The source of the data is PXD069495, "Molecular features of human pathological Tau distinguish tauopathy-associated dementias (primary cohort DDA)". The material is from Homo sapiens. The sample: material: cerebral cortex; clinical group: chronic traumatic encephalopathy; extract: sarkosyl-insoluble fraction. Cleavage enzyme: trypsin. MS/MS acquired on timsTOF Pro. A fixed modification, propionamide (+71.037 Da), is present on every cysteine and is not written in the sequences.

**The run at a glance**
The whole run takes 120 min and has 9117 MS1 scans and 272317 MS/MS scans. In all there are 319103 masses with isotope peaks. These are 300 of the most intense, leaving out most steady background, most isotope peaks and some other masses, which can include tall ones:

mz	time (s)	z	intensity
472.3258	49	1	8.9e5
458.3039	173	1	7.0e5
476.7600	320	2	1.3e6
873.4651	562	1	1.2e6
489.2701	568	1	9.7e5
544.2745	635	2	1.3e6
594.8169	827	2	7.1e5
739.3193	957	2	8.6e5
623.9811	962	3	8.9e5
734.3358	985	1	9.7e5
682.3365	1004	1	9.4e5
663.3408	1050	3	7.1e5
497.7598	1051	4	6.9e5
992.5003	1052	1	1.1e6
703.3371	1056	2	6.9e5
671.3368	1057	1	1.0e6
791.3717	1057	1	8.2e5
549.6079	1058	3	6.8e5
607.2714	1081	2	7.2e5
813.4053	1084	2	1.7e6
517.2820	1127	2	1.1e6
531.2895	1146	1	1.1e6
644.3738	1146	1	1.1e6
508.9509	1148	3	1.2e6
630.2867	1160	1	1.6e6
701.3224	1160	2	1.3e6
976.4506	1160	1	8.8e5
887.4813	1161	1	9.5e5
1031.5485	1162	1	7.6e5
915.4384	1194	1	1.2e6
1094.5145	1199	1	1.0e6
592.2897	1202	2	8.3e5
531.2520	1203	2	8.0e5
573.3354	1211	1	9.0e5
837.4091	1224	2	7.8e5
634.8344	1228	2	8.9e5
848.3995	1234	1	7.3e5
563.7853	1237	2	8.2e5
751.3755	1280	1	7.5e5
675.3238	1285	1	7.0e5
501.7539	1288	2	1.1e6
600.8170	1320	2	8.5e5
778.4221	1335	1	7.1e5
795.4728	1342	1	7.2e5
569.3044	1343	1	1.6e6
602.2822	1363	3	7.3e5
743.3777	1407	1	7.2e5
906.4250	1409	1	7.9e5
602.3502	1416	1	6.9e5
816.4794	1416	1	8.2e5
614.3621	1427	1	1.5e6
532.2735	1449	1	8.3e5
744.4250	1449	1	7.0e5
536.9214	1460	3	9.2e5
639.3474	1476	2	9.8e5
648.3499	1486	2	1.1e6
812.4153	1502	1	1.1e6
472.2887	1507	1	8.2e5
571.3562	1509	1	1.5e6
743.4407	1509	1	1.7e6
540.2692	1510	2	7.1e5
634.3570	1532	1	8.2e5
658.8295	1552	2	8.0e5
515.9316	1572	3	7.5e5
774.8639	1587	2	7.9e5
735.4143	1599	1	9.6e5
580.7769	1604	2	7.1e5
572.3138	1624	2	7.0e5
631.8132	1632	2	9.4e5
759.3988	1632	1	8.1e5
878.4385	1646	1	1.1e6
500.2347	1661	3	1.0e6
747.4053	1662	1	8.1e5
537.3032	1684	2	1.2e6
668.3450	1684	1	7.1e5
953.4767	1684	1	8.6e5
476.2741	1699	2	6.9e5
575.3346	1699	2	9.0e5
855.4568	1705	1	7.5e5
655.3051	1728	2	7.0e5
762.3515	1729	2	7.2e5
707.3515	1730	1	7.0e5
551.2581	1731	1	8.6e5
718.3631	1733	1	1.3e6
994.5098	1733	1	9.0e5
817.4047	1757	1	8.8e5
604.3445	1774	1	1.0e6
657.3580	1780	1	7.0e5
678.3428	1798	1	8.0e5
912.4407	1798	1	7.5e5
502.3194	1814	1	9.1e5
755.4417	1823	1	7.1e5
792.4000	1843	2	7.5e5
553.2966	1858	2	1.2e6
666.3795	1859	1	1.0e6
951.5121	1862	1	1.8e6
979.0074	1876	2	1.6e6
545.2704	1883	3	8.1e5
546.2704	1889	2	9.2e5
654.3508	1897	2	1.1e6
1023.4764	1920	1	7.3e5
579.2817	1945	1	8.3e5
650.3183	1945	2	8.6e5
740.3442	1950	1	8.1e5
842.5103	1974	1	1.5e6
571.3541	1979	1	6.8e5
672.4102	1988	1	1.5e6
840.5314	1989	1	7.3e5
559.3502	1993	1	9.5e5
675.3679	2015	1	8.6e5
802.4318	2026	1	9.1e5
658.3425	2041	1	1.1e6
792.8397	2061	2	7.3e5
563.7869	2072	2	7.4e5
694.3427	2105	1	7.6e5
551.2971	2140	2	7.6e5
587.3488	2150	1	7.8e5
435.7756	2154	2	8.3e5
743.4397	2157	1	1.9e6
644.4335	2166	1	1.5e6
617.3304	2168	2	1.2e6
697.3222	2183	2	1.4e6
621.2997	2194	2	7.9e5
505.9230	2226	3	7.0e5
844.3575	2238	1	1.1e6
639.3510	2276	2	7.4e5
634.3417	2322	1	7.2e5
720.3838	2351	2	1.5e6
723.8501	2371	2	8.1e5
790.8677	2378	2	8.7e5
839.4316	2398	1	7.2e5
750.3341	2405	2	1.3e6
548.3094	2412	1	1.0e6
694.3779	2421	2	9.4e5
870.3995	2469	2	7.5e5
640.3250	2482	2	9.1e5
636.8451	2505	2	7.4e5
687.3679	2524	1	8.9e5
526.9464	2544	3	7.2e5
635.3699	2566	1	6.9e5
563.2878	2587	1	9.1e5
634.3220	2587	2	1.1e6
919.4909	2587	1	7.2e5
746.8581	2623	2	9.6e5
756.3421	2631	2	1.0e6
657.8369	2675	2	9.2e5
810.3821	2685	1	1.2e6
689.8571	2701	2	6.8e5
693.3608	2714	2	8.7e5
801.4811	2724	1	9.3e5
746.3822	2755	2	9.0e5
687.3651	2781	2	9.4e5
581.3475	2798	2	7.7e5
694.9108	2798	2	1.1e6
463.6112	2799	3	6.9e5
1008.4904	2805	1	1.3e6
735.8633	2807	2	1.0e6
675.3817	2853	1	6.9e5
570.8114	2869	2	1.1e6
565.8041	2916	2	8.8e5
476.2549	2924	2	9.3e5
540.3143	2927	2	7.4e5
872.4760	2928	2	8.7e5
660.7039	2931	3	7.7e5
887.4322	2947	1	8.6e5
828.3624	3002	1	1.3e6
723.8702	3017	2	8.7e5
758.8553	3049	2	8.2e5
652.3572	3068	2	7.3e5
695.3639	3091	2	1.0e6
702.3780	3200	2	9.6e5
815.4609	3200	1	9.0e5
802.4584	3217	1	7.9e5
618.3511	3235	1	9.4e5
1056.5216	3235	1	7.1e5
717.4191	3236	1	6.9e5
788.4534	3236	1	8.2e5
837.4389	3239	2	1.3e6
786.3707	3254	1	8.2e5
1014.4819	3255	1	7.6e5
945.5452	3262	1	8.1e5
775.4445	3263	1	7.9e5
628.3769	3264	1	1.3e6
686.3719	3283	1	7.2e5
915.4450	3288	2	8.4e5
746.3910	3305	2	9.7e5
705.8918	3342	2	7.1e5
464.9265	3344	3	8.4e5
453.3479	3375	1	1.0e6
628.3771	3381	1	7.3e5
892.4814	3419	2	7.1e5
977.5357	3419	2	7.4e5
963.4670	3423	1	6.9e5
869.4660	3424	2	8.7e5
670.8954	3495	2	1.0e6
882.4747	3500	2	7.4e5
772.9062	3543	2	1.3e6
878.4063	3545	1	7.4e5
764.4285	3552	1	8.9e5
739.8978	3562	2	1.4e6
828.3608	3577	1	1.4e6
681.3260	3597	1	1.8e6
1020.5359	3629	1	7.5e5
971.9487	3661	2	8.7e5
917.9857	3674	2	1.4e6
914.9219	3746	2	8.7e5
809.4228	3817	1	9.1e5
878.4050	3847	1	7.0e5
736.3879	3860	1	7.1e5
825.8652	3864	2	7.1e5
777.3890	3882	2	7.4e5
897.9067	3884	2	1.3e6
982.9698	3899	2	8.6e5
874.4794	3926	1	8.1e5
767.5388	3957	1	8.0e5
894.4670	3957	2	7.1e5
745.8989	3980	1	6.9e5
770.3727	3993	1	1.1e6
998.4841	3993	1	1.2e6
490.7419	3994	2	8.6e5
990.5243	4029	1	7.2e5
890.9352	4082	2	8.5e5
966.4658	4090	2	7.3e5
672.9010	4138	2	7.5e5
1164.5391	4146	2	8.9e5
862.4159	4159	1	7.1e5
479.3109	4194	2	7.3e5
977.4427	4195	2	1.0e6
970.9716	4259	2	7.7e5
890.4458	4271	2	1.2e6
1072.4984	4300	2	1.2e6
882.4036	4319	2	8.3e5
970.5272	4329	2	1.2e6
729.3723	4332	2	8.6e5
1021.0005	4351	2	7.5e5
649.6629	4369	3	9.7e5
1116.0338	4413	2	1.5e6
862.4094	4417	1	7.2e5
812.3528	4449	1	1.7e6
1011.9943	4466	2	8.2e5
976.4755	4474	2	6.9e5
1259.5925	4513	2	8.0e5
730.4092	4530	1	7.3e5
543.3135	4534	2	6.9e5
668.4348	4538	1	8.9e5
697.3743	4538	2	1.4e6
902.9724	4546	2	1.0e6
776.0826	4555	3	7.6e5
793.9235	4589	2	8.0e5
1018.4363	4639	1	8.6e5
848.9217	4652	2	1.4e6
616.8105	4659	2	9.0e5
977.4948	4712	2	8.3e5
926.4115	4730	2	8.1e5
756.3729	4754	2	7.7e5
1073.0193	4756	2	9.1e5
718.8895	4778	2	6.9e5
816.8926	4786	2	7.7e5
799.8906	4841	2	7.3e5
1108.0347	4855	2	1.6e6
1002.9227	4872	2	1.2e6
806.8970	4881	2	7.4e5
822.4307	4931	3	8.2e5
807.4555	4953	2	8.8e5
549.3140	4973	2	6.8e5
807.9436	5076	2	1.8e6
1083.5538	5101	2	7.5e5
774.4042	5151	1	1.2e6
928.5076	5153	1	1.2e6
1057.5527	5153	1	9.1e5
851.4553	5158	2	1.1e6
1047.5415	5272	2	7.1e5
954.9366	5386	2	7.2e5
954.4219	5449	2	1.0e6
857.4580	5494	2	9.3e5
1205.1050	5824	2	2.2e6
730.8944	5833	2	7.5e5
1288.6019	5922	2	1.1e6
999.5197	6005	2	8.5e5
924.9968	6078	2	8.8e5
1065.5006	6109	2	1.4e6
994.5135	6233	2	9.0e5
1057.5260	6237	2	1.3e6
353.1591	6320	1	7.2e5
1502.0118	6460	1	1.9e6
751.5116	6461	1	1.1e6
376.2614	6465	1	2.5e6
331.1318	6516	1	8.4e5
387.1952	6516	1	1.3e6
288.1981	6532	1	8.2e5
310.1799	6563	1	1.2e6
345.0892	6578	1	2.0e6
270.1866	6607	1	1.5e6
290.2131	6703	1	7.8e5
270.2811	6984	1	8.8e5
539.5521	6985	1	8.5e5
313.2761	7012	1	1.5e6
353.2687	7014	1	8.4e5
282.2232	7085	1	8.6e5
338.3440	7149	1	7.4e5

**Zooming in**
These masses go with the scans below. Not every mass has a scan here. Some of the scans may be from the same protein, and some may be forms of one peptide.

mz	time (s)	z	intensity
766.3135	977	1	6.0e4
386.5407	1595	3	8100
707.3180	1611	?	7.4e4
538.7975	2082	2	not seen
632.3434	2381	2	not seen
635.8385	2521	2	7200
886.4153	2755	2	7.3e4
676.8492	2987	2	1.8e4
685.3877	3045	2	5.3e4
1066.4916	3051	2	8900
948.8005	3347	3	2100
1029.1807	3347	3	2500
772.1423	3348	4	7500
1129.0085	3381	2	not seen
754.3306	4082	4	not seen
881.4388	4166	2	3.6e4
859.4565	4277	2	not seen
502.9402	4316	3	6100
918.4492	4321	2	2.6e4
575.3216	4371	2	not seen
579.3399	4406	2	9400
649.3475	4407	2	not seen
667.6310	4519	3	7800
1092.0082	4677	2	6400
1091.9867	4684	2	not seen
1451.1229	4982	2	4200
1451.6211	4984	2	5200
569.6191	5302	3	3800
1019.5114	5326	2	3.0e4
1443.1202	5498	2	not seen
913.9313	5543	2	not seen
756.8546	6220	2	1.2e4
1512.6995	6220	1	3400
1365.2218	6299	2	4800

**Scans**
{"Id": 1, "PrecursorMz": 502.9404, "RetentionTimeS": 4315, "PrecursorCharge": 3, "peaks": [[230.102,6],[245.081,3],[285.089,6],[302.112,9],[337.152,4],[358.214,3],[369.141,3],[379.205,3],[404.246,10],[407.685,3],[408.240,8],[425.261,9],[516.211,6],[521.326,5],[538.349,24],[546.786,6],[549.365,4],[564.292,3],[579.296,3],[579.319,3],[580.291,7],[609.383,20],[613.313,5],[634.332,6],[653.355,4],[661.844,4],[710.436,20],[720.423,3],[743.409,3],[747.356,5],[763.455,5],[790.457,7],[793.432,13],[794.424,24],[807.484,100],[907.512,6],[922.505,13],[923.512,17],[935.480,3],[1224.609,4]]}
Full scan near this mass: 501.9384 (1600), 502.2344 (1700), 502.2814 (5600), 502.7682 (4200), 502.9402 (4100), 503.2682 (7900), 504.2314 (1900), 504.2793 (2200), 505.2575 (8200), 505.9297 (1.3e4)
Proposed sequence: IAVDWDPTALHLR
Match probability: 99%
Annotated peaks: y3 = 425.261, y4 = 538.349, y5 = 609.383, y6 = 710.436, y7 = 807.484, y7^2 = 404.246, y8 = 922.505, y11^2 = 661.844, y3-NH3 = 408.240, y4-NH3 = 521.326, y7-NH3 = 790.457, int(DW) = 302.112, int(VDWD) = 516.211

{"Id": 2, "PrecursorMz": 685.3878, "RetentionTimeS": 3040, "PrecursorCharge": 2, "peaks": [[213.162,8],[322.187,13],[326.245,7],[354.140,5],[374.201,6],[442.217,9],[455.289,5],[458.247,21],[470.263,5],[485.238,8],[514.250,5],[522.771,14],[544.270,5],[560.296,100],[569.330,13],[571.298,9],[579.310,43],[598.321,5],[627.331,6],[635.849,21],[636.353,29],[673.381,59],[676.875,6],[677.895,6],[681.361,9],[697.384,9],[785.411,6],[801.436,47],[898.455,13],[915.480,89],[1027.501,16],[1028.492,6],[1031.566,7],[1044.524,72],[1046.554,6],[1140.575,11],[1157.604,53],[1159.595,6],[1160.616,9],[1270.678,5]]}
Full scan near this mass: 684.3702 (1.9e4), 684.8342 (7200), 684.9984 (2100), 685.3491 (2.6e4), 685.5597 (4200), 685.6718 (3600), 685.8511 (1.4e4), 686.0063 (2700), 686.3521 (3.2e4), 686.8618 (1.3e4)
Proposed sequence: VLLENQITHFR
Match probability: 99%
Annotated peaks: y2 = 322.187, y4 = 560.296, y5 = 673.381, y6 = 801.436, y7 = 915.480, y7^2 = 458.247, y8 = 1044.524, y8^2 = 522.771, y9 = 1157.604, y9^2 = 579.310, y10 = 1270.678, y10^2 = 635.849, b2 = 213.162, b3 = 326.245, b4 = 455.289, b5 = 569.330, b6 = 697.384, b10^2 = 598.321, y3-NH3 = 442.217, y7-NH3 = 898.455, y8-NH3 = 1027.501, y8-NH3^2 = 514.250, y9-NH3 = 1140.575, y10-NH3^2 = 627.331, b9-NH3 = 1031.566, prec-NH3^2 = 676.875, int(LLEN) = 470.263, int(LENQ) = 485.238, y10^2+i = 636.353

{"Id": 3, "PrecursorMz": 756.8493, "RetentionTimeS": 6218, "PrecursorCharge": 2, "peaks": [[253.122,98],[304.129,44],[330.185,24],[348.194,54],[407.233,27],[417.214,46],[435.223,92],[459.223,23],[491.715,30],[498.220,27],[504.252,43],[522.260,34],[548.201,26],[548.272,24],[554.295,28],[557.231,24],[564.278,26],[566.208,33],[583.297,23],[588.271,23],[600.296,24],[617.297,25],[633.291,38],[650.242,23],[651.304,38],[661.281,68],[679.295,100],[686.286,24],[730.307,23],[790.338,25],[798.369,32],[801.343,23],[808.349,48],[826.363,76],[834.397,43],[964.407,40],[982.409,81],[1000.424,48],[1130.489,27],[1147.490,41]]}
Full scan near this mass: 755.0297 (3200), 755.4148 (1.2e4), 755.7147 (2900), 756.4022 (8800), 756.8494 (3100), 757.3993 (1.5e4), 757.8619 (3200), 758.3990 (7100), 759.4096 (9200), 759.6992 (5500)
Proposed sequence: YDEGTLFSSFLSF
Match probability: 99%
Annotated peaks: y2 = 253.122, y5 = 600.296, y7 = 834.397, b5 = 566.208, b6 = 679.295, b7 = 826.363, b9 = 1000.424, b10 = 1147.490, y3-H2O = 348.194, b5-H2O = 548.201, b6-H2O = 661.281, b7-H2O = 808.349, b9-H2O = 982.409, a7 = 798.369, int(LFSS) = 435.223

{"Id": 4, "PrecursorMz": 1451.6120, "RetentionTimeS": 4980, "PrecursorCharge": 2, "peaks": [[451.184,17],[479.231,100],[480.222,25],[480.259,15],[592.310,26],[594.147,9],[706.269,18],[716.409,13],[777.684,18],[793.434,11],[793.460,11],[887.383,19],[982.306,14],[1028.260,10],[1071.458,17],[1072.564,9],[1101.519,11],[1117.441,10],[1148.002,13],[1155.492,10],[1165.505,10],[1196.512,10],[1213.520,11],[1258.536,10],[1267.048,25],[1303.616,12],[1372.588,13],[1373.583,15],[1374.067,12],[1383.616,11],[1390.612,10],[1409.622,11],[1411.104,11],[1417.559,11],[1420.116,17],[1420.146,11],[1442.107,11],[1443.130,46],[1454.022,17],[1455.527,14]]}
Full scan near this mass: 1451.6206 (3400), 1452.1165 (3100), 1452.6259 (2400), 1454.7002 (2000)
Proposed sequence: ASPDGYDCYFDN[Deamidated]VGGEFSNTVIGQM[Oxidation]K
Match probability: 30%
Other candidates: ASPDGYDCYFDNVGGEFSN[Deamidated]TVIGQM[Oxidation]K, probability 20%
The doubt is over which residue is modified.
Annotated peaks (top candidate): y4 = 479.231, y5 = 592.310, y24^2 = 1372.588, b7 = 706.269, y20-NH3^2 = 1148.002

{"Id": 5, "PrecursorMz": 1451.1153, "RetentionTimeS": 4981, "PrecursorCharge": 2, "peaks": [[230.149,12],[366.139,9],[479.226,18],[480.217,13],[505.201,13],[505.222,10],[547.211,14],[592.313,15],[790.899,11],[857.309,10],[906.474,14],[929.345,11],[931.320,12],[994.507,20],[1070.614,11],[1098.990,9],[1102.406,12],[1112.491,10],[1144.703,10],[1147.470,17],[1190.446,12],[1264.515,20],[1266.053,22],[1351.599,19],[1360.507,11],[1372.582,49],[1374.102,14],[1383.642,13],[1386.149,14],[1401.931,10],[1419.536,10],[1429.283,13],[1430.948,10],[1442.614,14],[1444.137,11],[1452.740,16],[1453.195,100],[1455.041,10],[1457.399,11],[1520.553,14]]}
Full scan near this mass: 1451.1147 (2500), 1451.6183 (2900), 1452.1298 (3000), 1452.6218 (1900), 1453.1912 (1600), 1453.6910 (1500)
Proposed sequence: ASPDGYDCYFDNVGGEFSNTVIGQM[Oxidation]K
Match probability: 90%
Annotated peaks: y4 = 479.226, y5 = 592.313, y8 = 906.474, y13 = 1383.642, y22^2 = 1266.053, b10 = 1190.446, b12 = 1419.536, y2-CH4SO = 230.149, y20-NH3^2 = 1147.470, prec-NH3^2 = 1442.614

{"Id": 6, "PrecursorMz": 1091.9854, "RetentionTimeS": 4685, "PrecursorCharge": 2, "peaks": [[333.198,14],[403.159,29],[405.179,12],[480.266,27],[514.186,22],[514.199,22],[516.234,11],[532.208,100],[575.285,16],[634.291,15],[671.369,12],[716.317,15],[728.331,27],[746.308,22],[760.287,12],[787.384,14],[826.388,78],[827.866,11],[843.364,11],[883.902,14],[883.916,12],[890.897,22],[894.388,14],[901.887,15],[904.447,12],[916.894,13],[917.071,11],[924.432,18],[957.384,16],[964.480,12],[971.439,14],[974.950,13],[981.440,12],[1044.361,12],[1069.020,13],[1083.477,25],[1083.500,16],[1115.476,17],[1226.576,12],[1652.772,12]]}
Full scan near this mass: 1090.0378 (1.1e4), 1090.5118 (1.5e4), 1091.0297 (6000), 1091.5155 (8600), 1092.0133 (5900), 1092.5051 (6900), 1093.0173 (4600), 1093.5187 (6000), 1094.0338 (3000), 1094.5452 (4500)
Proposed sequence: ESWEPVNN[Deamidated]GSGTSEDLFWK
Match probability: 50%
Other candidates: ESWEPVN[Deamidated]NGSGTSEDLFWK, probability 35%
The doubt is over which residue is modified.
Annotated peaks (top candidate): y2 = 333.198, y3 = 480.266, y7 = 924.432, y11 = 1226.576, y15^2 = 826.388, y16^2 = 890.897, b3 = 403.159, b4 = 532.208, b6 = 728.331, b8 = 957.384, y17-H2O^2 = 974.950, b4-H2O = 514.199, prec-NH3^2 = 1083.477

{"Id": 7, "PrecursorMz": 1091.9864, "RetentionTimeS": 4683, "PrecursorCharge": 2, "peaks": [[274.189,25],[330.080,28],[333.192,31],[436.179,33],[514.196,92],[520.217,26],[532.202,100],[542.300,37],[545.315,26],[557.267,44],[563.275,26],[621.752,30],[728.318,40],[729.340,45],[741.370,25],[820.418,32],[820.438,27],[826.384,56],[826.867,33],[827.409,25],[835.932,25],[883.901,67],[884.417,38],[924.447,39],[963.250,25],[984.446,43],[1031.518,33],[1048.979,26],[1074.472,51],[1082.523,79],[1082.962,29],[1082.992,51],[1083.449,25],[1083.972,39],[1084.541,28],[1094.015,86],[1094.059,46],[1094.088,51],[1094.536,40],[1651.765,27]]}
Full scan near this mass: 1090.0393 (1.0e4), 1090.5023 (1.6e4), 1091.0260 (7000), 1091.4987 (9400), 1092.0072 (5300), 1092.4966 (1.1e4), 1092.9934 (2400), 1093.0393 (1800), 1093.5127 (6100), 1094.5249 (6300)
Proposed sequence: ESWEPVNN[Deamidated]GSGTSEDLFWK
Match probability: 55%
Other candidates: ESWEPVN[Deamidated]NGSGTSEDLFWK, probability 15%
The doubt is over which residue is modified.
Annotated peaks (top candidate): y2 = 333.192, y7 = 924.447, y9 = 1082.523, y15 = 1651.765, y15^2 = 826.384, b4 = 532.202, b6 = 728.318, b4-H2O = 514.196

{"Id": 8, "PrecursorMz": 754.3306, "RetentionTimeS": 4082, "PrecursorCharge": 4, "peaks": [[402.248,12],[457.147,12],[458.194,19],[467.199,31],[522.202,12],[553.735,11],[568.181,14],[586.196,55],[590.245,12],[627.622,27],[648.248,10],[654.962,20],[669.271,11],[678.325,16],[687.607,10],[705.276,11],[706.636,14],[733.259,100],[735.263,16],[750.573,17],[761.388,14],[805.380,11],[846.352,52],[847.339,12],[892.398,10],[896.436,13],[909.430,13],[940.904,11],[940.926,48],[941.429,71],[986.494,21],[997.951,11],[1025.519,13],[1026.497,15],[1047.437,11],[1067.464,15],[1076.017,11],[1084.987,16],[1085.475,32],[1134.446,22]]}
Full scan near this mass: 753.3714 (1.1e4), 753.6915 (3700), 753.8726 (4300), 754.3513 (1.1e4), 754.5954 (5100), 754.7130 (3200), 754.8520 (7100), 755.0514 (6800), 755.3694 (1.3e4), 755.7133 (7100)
Proposed sequence: HGM[Oxidation]DEFISSNPCNFDHASLFEM[Oxidation]VQR
Match probability: 99%
Annotated peaks: y3 = 402.248, y5 = 678.325, y8 = 1025.519, y13^2 = 805.380, y14^2 = 892.398, y15^2 = 940.926, y15^3 = 627.622, y16^2 = 997.951, y18^2 = 1084.987, b4 = 457.147, b5 = 586.196, b6 = 733.259, b7 = 846.352, b8^2 = 467.199, b10 = 1134.446, b5-H2O = 568.181, b6-CH4SO = 669.271, b8-H2O^2 = 458.194, int(PCNFD) = 648.248, y15^2+i = 941.429

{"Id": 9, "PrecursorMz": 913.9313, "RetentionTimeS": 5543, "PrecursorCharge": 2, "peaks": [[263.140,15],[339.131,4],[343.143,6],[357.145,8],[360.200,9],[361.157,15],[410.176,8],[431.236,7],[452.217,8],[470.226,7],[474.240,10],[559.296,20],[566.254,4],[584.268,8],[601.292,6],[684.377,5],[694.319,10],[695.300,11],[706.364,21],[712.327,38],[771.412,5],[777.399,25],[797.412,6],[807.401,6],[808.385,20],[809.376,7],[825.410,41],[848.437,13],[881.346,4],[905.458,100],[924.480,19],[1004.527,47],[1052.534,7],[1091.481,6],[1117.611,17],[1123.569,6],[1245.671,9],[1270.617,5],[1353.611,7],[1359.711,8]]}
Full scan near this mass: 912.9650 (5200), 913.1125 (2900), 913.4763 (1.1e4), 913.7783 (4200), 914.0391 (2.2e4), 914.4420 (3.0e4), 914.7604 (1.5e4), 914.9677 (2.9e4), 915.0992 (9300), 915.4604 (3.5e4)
Proposed sequence: CSVLPLSQNQEFM[Oxidation]PF
Match probability: 90%
Annotated peaks: y2 = 263.140, y3 = 410.176, y11 = 1353.611, b3 = 361.157, b4 = 474.240, b6 = 684.377, b7 = 771.412, b11 = 1270.617, b3-H2O = 343.143, b10-H2O = 1123.569

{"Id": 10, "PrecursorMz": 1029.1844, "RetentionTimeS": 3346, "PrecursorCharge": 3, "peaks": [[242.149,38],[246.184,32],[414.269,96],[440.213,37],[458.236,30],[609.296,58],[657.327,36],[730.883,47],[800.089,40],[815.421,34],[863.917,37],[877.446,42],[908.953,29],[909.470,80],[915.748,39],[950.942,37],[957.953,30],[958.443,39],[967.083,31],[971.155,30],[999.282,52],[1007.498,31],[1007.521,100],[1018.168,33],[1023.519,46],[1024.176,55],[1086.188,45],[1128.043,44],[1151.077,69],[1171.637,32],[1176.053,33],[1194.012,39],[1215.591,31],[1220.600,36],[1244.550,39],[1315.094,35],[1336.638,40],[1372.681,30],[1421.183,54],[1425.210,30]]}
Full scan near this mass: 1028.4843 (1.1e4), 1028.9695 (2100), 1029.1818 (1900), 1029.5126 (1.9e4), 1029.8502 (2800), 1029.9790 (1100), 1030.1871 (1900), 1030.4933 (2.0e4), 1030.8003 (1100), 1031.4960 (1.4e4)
Proposed sequence: LQTDQAEASKPTWGTQGDFSTTHALPAVK
Match probability: 90%
Annotated peaks: y2 = 246.184, y4 = 414.269, y11 = 1171.637, y16^2 = 815.421, y19^2 = 1007.498, b2 = 242.149, b6 = 657.327, b18^2 = 957.953, b22^2 = 1176.053, b23^2 = 1244.550, b25^2 = 1336.638, b4-H2O = 440.213, prec-NH3^3 = 1023.519

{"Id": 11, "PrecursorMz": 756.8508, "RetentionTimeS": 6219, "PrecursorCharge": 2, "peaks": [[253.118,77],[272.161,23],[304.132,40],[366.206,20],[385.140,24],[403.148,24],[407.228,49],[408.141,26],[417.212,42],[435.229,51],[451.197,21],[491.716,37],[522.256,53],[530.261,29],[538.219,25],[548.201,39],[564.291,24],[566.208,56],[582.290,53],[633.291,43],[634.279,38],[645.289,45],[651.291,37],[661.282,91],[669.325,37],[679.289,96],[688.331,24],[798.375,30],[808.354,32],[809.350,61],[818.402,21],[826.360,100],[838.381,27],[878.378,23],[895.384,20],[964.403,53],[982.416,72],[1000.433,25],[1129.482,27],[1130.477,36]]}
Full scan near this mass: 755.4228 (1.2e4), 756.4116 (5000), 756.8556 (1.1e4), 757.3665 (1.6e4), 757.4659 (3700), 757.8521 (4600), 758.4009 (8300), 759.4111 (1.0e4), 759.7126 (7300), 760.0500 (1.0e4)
The same precursor as scan 3 and at about the same time. Shared peaks include scan 3's b5, b6, b7, b9 and y2.
Proposed sequence: YDEGTLFSSFLSF
Match probability: 99%
Annotated peaks: y2 = 253.118, y3 = 366.206, b3 = 408.141, b5 = 566.208, b6 = 679.289, b7 = 826.360, b9 = 1000.433, y5-H2O = 582.290, y6-H2O = 669.325, b5-H2O = 548.201, b6-H2O = 661.282, b7-H2O = 808.354, b8-H2O = 895.384, b9-H2O = 982.416, b10-H2O = 1129.482, int(GTL) = 272.161, int(DEGT) = 403.148, b10-H2O+i = 1130.477

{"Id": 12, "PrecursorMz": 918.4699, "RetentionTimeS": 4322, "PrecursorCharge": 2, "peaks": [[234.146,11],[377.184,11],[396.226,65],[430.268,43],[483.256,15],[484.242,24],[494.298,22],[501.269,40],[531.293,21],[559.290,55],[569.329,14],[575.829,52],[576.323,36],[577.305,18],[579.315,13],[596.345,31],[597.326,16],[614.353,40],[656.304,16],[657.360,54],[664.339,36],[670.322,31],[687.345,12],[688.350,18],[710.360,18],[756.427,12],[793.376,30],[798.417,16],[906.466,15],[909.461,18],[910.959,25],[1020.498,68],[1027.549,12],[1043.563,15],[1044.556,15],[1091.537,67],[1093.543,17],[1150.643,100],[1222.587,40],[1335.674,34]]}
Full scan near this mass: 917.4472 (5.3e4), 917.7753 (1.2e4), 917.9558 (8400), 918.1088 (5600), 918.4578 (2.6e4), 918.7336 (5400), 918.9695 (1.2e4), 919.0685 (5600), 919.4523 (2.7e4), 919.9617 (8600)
Proposed sequence: SSVNLLMANLESM[Oxidation]PVSK
Match probability: 99%
Annotated peaks: y2 = 234.146, y4 = 430.268, y5 = 577.305, y6 = 664.339, y7 = 793.376, y8 = 906.466, y9 = 1020.498, y10 = 1091.537, y11 = 1222.587, y12 = 1335.674, b5 = 501.269, b6 = 614.353, b10 = 1043.563, y5-H2O = 559.290, y10-CH4SO = 1027.549, b5-H2O = 483.256, b5-NH3 = 484.242, b6-H2O = 596.345, b6-NH3 = 597.326, b8-H2O = 798.417, prec-H2O^2 = 909.461

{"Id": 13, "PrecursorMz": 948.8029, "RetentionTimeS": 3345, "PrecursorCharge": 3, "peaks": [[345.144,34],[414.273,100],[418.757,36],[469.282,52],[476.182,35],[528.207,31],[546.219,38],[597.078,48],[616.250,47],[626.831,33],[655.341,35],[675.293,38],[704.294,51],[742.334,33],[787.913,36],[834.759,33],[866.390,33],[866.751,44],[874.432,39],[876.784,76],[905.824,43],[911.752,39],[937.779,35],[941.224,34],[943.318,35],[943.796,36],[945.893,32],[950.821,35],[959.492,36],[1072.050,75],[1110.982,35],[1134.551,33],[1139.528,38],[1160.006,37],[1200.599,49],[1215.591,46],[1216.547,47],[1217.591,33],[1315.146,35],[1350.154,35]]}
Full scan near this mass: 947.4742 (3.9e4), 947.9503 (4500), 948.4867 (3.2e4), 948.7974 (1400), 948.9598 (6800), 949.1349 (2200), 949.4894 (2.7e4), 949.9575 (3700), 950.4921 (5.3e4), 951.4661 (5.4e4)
Proposed sequence: TDQAEASKPTWGTQGDFSTTHALPAVK
Match probability: 60%
Annotated peaks: y4 = 414.273, y8^2 = 418.757, y9^2 = 469.282, y25^3 = 876.784, b3 = 345.144, b11 = 1215.591, b5-NH3 = 528.207

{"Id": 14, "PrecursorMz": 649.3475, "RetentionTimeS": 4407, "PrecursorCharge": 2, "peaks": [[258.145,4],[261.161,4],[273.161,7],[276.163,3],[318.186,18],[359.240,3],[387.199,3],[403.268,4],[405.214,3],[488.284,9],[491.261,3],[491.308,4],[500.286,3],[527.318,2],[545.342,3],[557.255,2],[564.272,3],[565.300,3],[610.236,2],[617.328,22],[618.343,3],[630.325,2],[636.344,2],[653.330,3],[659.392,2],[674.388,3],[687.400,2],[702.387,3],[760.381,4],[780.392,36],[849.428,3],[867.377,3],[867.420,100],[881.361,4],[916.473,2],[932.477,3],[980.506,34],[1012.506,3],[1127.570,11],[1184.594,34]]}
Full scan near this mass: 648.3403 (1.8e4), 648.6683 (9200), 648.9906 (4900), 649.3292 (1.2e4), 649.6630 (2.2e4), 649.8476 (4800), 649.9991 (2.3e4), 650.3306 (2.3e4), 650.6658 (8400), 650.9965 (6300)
Proposed sequence: IGFLSYEEALR
Match probability: 99%
Annotated peaks: y3 = 359.240, y4 = 488.284, y5 = 617.328, y6 = 780.392, y7 = 867.420, y8 = 980.506, y9 = 1127.570, y10 = 1184.594, b3 = 318.186, b5-H2O = 500.286, int(FL) = 261.161, int(GFLS) = 405.214

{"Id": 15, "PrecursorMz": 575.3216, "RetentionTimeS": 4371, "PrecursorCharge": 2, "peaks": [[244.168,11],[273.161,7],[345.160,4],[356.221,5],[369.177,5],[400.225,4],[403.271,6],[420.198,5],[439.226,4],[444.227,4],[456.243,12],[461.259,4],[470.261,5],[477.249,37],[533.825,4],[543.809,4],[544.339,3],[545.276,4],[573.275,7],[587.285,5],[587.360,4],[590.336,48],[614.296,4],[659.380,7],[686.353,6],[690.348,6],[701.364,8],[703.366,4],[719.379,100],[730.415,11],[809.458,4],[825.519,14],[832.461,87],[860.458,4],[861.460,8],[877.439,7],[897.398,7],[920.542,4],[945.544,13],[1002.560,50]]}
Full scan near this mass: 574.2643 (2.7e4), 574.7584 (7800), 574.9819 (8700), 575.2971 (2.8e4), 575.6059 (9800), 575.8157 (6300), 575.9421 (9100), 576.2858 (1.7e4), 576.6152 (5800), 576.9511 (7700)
Proposed sequence: FGLLEICGVK
Match probability: 99%
Annotated peaks: y4 = 477.249, y5 = 590.336, y6 = 719.379, y7 = 832.461, y8 = 945.544, y9 = 1002.560, y6-H2O = 701.364, int(ICG) = 345.160, int(LLE) = 356.221, int(ICGV) = 444.227

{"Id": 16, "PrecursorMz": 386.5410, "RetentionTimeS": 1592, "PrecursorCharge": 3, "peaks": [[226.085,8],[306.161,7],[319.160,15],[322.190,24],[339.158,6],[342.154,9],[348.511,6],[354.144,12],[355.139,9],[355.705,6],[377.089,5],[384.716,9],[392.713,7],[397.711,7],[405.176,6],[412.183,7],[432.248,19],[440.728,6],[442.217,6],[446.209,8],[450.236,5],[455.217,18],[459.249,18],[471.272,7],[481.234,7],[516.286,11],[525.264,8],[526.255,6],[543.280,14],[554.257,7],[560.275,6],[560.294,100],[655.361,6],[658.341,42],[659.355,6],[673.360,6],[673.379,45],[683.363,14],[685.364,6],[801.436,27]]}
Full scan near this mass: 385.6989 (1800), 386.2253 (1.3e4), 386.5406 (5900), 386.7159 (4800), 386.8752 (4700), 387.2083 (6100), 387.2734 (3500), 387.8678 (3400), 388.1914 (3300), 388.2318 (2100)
Compared with scan 2, the neutral mass is about 212.16 Da lighter. Recurring here: that scan's y2, y4, y5 and y6.
Proposed sequence: LENQITHFR
Match probability: 99%
Annotated peaks: y2 = 322.190, y3 = 459.249, y4 = 560.294, y5 = 673.379, y6 = 801.436, y3-NH3 = 442.217, y5-H2O = 655.361, y6-NH3^2 = 392.713

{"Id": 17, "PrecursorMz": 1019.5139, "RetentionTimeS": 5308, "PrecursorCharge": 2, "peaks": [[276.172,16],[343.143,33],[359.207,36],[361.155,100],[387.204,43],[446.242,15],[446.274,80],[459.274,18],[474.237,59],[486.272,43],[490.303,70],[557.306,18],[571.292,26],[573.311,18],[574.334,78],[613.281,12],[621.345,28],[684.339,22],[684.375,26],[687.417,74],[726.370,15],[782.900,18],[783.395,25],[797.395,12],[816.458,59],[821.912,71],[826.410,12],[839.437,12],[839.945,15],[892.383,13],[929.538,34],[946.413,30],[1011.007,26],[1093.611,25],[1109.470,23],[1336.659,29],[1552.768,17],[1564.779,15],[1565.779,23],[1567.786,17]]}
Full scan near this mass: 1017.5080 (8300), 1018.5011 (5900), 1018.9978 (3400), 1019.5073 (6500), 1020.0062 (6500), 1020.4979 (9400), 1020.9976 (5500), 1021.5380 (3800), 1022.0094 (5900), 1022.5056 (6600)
Compared with scan 9, this peptide measures about 211.17 Da heavier. Shared peaks include that scan's b3, b4 and b6. Shifted by that mass: scan 9's y3 to 621.345 (y5 here), y11 to 1564.779 (y13 here).
Proposed sequence: CSVLPLSQNQEFMPFVK
Match probability: 90%
Annotated peaks: y4 = 490.303, y5 = 621.345, y13 = 1564.779, y13^2 = 782.900, y14^2 = 839.437, b3 = 361.155, b4 = 474.237, b5 = 571.292, b6 = 684.375, b3-H2O = 343.143, a4 = 446.242, prec-NH3^2 = 1011.007, y13^2+i = 783.395, y14^2+i = 839.945, y13+i = 1565.779

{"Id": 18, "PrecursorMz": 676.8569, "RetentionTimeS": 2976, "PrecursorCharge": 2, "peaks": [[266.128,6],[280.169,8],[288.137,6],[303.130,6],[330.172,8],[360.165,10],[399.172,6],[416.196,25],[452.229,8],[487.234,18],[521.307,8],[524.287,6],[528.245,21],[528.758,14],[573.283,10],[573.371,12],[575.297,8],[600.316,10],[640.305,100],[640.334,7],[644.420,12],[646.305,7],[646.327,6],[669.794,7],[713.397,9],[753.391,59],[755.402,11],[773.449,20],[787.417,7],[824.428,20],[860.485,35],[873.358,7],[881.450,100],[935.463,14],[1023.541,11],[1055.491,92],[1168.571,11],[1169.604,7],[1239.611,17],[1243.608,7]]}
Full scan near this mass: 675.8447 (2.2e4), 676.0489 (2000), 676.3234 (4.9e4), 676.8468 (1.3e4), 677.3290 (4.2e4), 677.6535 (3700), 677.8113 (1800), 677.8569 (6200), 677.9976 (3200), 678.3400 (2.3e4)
Proposed sequence: IAICGAISTYNR
Match probability: 99%
Annotated peaks: y3 = 452.229, y5 = 640.305, y6 = 753.391, y7 = 824.428, y8 = 881.450, y9 = 1055.491, y9^2 = 528.245, y10 = 1168.571, y11 = 1239.611, b6 = 600.316, b7 = 713.397, int(IC) = 288.137, int(AICG) = 416.196

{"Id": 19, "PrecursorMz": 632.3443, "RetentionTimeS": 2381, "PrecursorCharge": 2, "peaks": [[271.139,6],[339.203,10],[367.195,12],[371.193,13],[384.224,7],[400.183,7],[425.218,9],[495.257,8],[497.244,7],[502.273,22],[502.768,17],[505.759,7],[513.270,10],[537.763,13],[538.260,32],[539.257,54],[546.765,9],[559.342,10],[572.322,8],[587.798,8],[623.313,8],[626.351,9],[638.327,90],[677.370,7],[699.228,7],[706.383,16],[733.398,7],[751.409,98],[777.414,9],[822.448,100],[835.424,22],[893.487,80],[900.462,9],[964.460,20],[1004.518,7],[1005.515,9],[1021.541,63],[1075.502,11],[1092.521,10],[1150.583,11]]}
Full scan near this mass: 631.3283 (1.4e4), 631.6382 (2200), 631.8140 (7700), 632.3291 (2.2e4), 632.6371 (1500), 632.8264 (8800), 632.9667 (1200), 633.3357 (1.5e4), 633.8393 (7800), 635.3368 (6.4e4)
Proposed sequence: LEQAALVNYSR
Match probability: 99%
Annotated peaks: y3 = 425.218, y4 = 539.257, y5 = 638.327, y6 = 751.409, y7 = 822.448, y8 = 893.487, y9 = 1021.541, y10 = 1150.583, b3 = 371.193, b5 = 513.270, b6 = 626.351, y6-H2O = 733.398, y9-NH3 = 1004.518, y9-H2O^2 = 502.273, y9-NH3^2 = 502.768, b5-H2O = 495.257, int(QAA) = 271.139, int(QAAL) = 384.224, int(EQAA) = 400.183, y9-NH3+i = 1005.515

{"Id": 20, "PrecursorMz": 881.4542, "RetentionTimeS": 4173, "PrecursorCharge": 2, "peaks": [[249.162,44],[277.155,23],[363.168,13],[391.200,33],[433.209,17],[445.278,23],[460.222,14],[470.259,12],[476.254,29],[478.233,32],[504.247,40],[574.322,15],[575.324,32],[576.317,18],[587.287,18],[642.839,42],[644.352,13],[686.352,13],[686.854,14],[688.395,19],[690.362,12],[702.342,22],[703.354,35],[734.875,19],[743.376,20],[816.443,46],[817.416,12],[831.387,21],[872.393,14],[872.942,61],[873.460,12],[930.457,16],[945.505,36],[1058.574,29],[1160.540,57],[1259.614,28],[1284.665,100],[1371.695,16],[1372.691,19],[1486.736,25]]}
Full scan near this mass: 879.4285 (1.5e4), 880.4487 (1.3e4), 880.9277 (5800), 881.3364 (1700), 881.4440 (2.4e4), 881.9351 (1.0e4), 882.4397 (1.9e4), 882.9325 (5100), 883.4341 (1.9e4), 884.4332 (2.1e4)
Proposed sequence: no peptide assigned

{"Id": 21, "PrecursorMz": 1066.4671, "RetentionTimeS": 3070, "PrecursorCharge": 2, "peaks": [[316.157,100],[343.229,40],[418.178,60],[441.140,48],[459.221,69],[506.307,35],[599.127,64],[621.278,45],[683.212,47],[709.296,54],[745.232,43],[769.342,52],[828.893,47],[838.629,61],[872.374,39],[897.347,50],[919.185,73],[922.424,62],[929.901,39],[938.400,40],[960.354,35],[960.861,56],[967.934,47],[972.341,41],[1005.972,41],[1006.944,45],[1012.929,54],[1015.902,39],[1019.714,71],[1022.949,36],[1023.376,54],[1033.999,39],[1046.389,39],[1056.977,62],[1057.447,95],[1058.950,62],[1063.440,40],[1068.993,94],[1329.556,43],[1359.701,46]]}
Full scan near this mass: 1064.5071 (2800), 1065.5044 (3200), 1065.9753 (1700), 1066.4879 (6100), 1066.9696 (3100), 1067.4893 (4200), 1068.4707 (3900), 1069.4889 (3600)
Proposed sequence: SVASNQSEMEFSSLQ[Deamidated]DM[Oxidation]PK
Match probability: 25%
Annotated peaks: y8 = 922.424, y18^2 = 1022.949, b5 = 459.221, b10 = 1063.440

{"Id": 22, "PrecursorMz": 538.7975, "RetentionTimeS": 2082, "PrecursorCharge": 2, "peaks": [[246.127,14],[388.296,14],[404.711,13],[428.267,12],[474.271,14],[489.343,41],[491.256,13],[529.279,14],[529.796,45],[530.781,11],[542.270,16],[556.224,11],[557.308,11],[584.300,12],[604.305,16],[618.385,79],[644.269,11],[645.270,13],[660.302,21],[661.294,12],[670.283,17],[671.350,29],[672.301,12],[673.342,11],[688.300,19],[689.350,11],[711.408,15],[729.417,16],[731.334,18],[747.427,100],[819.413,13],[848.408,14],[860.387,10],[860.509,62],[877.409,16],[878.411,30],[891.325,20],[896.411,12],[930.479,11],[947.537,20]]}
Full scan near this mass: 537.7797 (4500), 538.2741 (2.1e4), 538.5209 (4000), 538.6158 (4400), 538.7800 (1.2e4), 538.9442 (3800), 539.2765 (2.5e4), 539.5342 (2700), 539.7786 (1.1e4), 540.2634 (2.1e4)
Proposed sequence: ESLEETLKK
Match probability: 99%
Annotated peaks: y3 = 388.296, y4 = 489.343, y5 = 618.385, y6 = 747.427, y7 = 860.509, y8 = 947.537, y8^2 = 474.271, b8 = 930.479, y6-H2O = 729.417, prec-H2O^2 = 529.796

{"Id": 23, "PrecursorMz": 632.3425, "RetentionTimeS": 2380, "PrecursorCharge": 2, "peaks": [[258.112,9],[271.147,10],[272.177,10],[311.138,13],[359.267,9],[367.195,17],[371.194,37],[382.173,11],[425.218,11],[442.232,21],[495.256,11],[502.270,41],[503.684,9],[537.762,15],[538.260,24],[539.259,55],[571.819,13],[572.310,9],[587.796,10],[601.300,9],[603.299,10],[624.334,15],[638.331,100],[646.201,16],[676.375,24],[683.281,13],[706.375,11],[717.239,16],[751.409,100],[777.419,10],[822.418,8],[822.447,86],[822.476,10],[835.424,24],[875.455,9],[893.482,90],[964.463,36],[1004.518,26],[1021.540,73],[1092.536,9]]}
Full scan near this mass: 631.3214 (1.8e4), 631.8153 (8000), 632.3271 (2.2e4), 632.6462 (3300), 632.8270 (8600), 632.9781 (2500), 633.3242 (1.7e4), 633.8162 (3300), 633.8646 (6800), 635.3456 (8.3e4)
The same precursor as scan 19 and at about the same time. Shared peaks include that scan's b3, y3, y4, y5, y6, y7, y8 and y9.
Proposed sequence: LEQAALVNYSR
Match probability: 99%
Annotated peaks: y3 = 425.218, y4 = 539.259, y5 = 638.331, y6 = 751.409, y7 = 822.447, y8 = 893.482, y9 = 1021.540, b3 = 371.194, b4 = 442.232, y9-NH3 = 1004.518, y9-H2O^2 = 502.270, b5-H2O = 495.256, int(EQ) = 258.112

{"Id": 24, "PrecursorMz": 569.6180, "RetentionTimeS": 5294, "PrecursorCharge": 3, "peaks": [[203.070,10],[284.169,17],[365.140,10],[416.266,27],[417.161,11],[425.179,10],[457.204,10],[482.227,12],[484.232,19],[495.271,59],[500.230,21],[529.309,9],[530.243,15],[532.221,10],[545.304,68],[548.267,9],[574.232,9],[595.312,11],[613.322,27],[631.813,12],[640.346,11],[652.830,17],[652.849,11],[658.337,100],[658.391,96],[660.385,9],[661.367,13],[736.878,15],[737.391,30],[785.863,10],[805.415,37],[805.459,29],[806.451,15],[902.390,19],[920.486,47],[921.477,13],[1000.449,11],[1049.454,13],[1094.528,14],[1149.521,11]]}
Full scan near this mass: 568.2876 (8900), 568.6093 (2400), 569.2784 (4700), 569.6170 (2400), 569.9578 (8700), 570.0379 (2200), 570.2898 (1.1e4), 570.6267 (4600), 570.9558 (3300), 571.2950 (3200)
Proposed sequence: TVDSPICDFLELQR
Match probability: 99%
Annotated peaks: y3 = 416.266, y4 = 545.304, y5 = 658.391, y6 = 805.459, y7 = 920.486, y8 = 1094.528, y10^2 = 652.830, b5 = 500.230, b6 = 613.322, b8 = 902.390, b9 = 1049.454, b5-H2O = 482.227, b6-H2O = 595.312

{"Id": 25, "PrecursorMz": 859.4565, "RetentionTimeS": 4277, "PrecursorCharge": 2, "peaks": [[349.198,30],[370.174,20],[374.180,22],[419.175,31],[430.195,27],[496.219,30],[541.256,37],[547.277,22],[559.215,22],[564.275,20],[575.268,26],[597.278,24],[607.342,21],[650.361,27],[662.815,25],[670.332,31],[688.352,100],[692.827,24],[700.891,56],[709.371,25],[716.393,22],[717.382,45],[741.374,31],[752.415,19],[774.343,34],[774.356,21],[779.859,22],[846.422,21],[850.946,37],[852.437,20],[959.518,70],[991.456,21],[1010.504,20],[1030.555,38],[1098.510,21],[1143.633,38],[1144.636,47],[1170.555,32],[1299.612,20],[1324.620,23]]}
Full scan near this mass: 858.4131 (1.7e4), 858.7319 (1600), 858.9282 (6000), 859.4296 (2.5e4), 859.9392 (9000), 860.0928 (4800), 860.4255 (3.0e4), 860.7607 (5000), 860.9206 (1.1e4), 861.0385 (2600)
Proposed sequence: TESTGVLALEDKELGR
Match probability: 90%
Annotated peaks: y6 = 717.382, y7 = 846.422, y8 = 959.518, y9 = 1030.555, y10 = 1143.633, y12^2 = 650.361, y13^2 = 700.891, b4 = 419.175, b6 = 575.268, b7 = 688.352, b7-H2O = 670.332, b8-H2O = 741.374, b11-H2O = 1098.510, prec-NH3^2 = 850.946, y10+i = 1144.636

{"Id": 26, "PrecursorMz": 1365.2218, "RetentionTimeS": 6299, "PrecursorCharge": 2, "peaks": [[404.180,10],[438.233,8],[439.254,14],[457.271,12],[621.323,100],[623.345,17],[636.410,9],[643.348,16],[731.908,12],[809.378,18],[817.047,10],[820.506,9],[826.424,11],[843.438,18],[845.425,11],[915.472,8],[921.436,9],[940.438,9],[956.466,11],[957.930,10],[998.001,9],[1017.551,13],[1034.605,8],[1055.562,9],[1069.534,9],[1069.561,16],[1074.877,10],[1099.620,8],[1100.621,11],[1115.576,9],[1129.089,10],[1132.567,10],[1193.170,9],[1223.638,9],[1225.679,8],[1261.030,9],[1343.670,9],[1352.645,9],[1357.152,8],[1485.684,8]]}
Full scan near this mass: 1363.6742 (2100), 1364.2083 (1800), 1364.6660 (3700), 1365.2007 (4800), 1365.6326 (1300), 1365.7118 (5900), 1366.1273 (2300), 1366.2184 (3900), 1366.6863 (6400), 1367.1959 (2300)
Proposed sequence: LLTEWPDTIPLSLALGTVGMPGLTAY
Match probability: 60%
Annotated peaks: y6 = 621.323, y8 = 809.378, b4 = 457.271, b5 = 643.348, b8 = 956.466, b9 = 1069.561, b4-H2O = 439.254

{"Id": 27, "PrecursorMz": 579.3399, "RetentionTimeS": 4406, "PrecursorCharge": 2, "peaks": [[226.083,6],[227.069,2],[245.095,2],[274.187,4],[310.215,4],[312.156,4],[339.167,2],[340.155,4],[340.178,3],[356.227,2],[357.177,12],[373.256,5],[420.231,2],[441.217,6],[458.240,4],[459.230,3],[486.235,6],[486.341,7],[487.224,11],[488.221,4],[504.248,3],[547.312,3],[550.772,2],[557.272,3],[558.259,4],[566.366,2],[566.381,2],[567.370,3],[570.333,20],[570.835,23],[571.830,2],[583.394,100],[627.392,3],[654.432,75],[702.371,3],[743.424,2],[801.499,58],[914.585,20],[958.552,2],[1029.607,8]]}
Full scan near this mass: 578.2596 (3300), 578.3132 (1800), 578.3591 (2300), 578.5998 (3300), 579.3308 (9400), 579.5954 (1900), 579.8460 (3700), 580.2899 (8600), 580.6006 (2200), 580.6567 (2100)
Proposed sequence: QDLFAPLVVR
Match probability: 99%
Annotated peaks: y2 = 274.187, y3 = 373.256, y4 = 486.341, y5 = 583.394, y6 = 654.432, y7 = 801.499, y8 = 914.585, y9 = 1029.607, b3 = 357.177, b4 = 504.248, y3-NH3 = 356.227, y5-NH3 = 566.366, b2-H2O = 226.083, b2-NH3 = 227.069, b3-H2O = 339.167, b3-NH3 = 340.155, b4-H2O = 486.235, b4-NH3 = 487.224, b5-H2O = 557.272, b5-NH3 = 558.259, prec-H2O^2 = 570.333, int(PLV) = 310.215, prec-H2O^2+i = 570.835

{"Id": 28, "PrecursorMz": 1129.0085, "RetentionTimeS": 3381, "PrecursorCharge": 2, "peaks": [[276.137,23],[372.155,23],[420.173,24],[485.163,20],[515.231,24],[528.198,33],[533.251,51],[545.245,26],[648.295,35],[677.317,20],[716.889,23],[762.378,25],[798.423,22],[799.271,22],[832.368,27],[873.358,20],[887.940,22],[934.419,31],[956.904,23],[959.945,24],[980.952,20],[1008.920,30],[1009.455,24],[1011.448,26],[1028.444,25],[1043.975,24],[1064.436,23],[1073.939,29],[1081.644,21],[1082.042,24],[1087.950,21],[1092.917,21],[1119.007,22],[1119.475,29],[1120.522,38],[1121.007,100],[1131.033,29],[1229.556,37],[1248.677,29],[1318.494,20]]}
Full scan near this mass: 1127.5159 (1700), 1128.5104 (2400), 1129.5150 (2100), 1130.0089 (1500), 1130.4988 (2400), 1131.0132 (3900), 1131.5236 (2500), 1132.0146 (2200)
Proposed sequence: ATQWGSFYSPAQTANNPCSR
Match probability: 60%
Annotated peaks: y4 = 533.251, y7 = 832.368, y11 = 1229.556, b9 = 1028.444, y4-H2O = 515.231

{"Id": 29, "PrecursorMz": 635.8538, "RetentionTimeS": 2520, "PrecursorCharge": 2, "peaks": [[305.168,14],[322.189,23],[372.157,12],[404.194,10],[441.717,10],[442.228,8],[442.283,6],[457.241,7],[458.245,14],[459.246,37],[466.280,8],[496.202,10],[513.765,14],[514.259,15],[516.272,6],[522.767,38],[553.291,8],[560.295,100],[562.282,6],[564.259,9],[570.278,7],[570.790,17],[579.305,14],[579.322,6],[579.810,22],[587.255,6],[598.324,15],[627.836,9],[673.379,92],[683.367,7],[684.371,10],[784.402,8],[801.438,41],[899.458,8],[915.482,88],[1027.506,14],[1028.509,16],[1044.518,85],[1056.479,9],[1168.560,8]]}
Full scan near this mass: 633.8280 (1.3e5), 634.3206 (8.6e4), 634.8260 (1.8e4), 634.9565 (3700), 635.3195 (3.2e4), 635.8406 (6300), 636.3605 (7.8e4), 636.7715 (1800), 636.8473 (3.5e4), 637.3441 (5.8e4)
Relative to scan 2, the neutral mass is about 99.07 Da lighter. The peaks in common include scan 2's y4, y5, y6, y7, y7^2, y8, y8^2 and y9^2. Moved by the same mass: scan 2's b6 to 598.324 (b5 here).
Proposed sequence: LLENQITHFR
Match probability: 99%
Annotated peaks: y2 = 322.189, y3 = 459.246, y4 = 560.295, y5 = 673.379, y6 = 801.438, y7 = 915.482, y7^2 = 458.245, y8 = 1044.518, y8^2 = 522.767, y9^2 = 579.305, b5 = 598.324, y6-NH3 = 784.402, y8-NH3 = 1027.506, y8-H2O^2 = 513.765, y8-NH3^2 = 514.259, y9-NH3^2 = 570.790, int(NQIT) = 457.241, y8-NH3+i = 1028.509

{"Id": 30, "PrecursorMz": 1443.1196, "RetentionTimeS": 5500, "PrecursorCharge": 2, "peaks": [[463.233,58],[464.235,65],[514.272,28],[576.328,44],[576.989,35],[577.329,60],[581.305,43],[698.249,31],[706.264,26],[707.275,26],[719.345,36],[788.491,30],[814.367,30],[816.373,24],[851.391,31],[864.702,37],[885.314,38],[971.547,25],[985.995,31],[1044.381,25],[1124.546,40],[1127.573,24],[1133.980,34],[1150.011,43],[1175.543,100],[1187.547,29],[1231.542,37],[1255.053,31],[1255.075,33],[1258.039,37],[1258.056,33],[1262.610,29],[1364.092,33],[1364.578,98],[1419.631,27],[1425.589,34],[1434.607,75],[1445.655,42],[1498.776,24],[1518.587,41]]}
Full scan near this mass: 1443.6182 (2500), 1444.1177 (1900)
Against scan 5, the neutral mass is about 15.99 Da lighter. Shifted by that mass, divided by the ion's charge: that scan's y4 to 463.233, y5 to 576.328, y22^2 to 1258.056.
Proposed sequence: ASPDGYDCYFDNVGGEFSNTVIGQMK
Match probability: 60%
Annotated peaks: y4 = 463.233, y5 = 576.328, y22^2 = 1258.056, y24^2 = 1364.092, b7 = 706.264, b13 = 1518.587, prec-NH3^2 = 1434.607

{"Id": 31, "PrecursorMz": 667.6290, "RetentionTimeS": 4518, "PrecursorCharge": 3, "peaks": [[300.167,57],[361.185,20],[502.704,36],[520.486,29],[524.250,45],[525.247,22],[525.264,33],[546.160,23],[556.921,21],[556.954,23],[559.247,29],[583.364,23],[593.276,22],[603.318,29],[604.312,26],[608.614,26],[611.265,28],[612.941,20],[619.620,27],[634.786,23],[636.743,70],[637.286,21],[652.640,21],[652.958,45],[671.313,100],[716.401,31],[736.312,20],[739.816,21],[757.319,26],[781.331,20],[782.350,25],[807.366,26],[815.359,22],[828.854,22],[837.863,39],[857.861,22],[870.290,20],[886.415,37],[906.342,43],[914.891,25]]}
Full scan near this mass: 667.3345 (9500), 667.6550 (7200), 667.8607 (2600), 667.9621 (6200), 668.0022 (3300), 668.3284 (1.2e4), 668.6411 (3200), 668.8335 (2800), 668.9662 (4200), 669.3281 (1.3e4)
Proposed sequence: GGNVPQLDAPISQFYADR plus an iron(III) ion in place of three protons (+52.911 Da), site not determined
Match probability: 40%
Annotated peaks: y3 = 361.185, y4 = 524.250, y5 = 671.313, y7 = 886.415, y6-NH3 = 782.350, y14-NH3^2 = 828.854

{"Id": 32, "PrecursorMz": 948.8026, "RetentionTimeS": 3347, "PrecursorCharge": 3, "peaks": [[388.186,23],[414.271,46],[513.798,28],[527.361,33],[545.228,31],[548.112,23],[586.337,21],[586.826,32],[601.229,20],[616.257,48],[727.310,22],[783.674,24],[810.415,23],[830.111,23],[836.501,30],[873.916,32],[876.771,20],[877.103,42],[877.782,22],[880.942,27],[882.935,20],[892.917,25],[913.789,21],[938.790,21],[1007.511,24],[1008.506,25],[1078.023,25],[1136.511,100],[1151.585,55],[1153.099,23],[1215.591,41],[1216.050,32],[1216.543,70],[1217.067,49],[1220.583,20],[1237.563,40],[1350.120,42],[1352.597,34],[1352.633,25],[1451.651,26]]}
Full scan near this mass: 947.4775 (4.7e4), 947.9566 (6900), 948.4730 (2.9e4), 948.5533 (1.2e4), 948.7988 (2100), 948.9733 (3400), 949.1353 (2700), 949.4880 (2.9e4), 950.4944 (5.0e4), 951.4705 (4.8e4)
Relative to scan 10, this peptide measures about 241.15 Da lighter. The two peak together, so the shorter may have broken off the longer in the ion source. The peaks in common include scan 10's y4 and y19^2. Shifted by that mass, divided by the ion's charge: scan 10's b25^2 to 1216.050 (b23^2 here).
Proposed sequence: TDQAEASKPTWGTQGDFSTTHALPAVK
Match probability: 90%
Annotated peaks: y4 = 414.271, y5 = 527.361, y8 = 836.501, y11^2 = 586.337, y19^2 = 1007.511, y25^3 = 876.771, b5 = 545.228, b6 = 616.257, b23^2 = 1216.050, y25^3+i = 877.103, b23^2+i = 1216.543

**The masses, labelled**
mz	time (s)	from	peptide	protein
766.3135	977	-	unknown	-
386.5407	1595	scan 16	LENQITHFR	CADPS
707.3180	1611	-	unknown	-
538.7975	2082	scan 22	ESLEETLKK	PTGR1
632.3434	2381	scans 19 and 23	LEQAALVNYSR	CADPS
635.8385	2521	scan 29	LLENQITHFR	CADPS
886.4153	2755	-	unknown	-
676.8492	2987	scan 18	IAICGAISTYNR	PTGR1
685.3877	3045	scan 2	VLLENQITHFR	CADPS
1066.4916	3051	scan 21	SVASNQSEMEFSSLQ[Deamidated]DM[Oxidation]PK (only a guess)	CCAR2, if the peptide is right
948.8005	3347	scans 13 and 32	TDQAEASKPTWGTQGDFSTTHALPAVK	CADPS
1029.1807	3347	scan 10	LQTDQAEASKPTWGTQGDFSTTHALPAVK	CADPS
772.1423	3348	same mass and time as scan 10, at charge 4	LQTDQAEASKPTWGTQGDFSTTHALPAVK	CADPS
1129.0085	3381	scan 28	ATQWGSFYSPAQTANNPCSR (uncertain)	KIAA1549, if the peptide is right
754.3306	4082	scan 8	HGM[Oxidation]DEFISSNPCNFDHASLFEM[Oxidation]VQR	CADPS
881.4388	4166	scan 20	unknown	-
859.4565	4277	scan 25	TESTGVLALEDKELGR	CADPS (or a close relative)
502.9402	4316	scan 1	IAVDWDPTALHLR	USP32
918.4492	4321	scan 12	SSVNLLMANLESM[Oxidation]PVSK	CADPS
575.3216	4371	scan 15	FGLLEICGVK	PTGR1
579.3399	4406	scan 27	QDLFAPLVVR	CADPS
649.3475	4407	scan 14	IGFLSYEEALR	USP32
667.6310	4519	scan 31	GGNVPQLDAPISQFYADR, carrying an iron(III) ion in place of three protons (+52.911 Da) at an undetermined site (only a guess)	CADPS, if the peptide is right
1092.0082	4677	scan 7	ESWEPVNN[Deamidated]GSGTSEDLFWK (uncertain)	a variant or close relative of CADPS, if the peptide is right
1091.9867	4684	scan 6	ESWEPVNN[Deamidated]GSGTSEDLFWK (site uncertain)	a variant or close relative of CADPS
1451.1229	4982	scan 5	ASPDGYDCYFDNVGGEFSNTVIGQM[Oxidation]K	PTGR1
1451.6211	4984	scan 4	ASPDGYDCYFDN[Deamidated]VGGEFSNTVIGQM[Oxidation]K (only a guess)	PTGR1, if the peptide is right
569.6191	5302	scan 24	TVDSPICDFLELQR	CCAR2
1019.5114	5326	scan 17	CSVLPLSQNQEFMPFVK	GARS1
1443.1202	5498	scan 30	ASPDGYDCYFDNVGGEFSNTVIGQMK (uncertain)	PTGR1, if the peptide is right
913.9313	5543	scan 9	CSVLPLSQNQEFM[Oxidation]PF	GARS1
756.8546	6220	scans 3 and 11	YDEGTLFSSFLSF	CADPS
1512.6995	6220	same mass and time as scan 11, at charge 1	YDEGTLFSSFLSF	CADPS
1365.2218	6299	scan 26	LLTEWPDTIPLSLALGTVGMPGLTAY (uncertain)	PTGR1, if the peptide is right

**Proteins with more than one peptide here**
- Scans 1 and 14: 2 peptides of Ubiquitin carboxyl-terminal hydrolase 32 (USP32, Q8NFA0). These scans cover residues 8-18 and 1195-1207 of its 1604 residues.
- Scans 2, 3, 6, 8, 10, 11, 12, 16, 19, 23, 25, 27, 29 and 32: 12 peptides of Calcium-dependent secretion activator 1 (CADPS, Q9ULU8) or of its close relatives. Scans 7, 13 and 31 may belong here too.
- Scans 5, 15, 18 and 22: 4 peptides of Prostaglandin reductase 1 (PTGR1, Q14914). These scans cover residues 131-140, 197-231 and 236-247 of its 329 residues. Scans 4, 26 and 30 may belong here too.
- Scans 9 and 17: 2 peptides of Glycine--tRNA ligase (GARS1, P41250). These scans cover residues 616-632 of its 739 residues.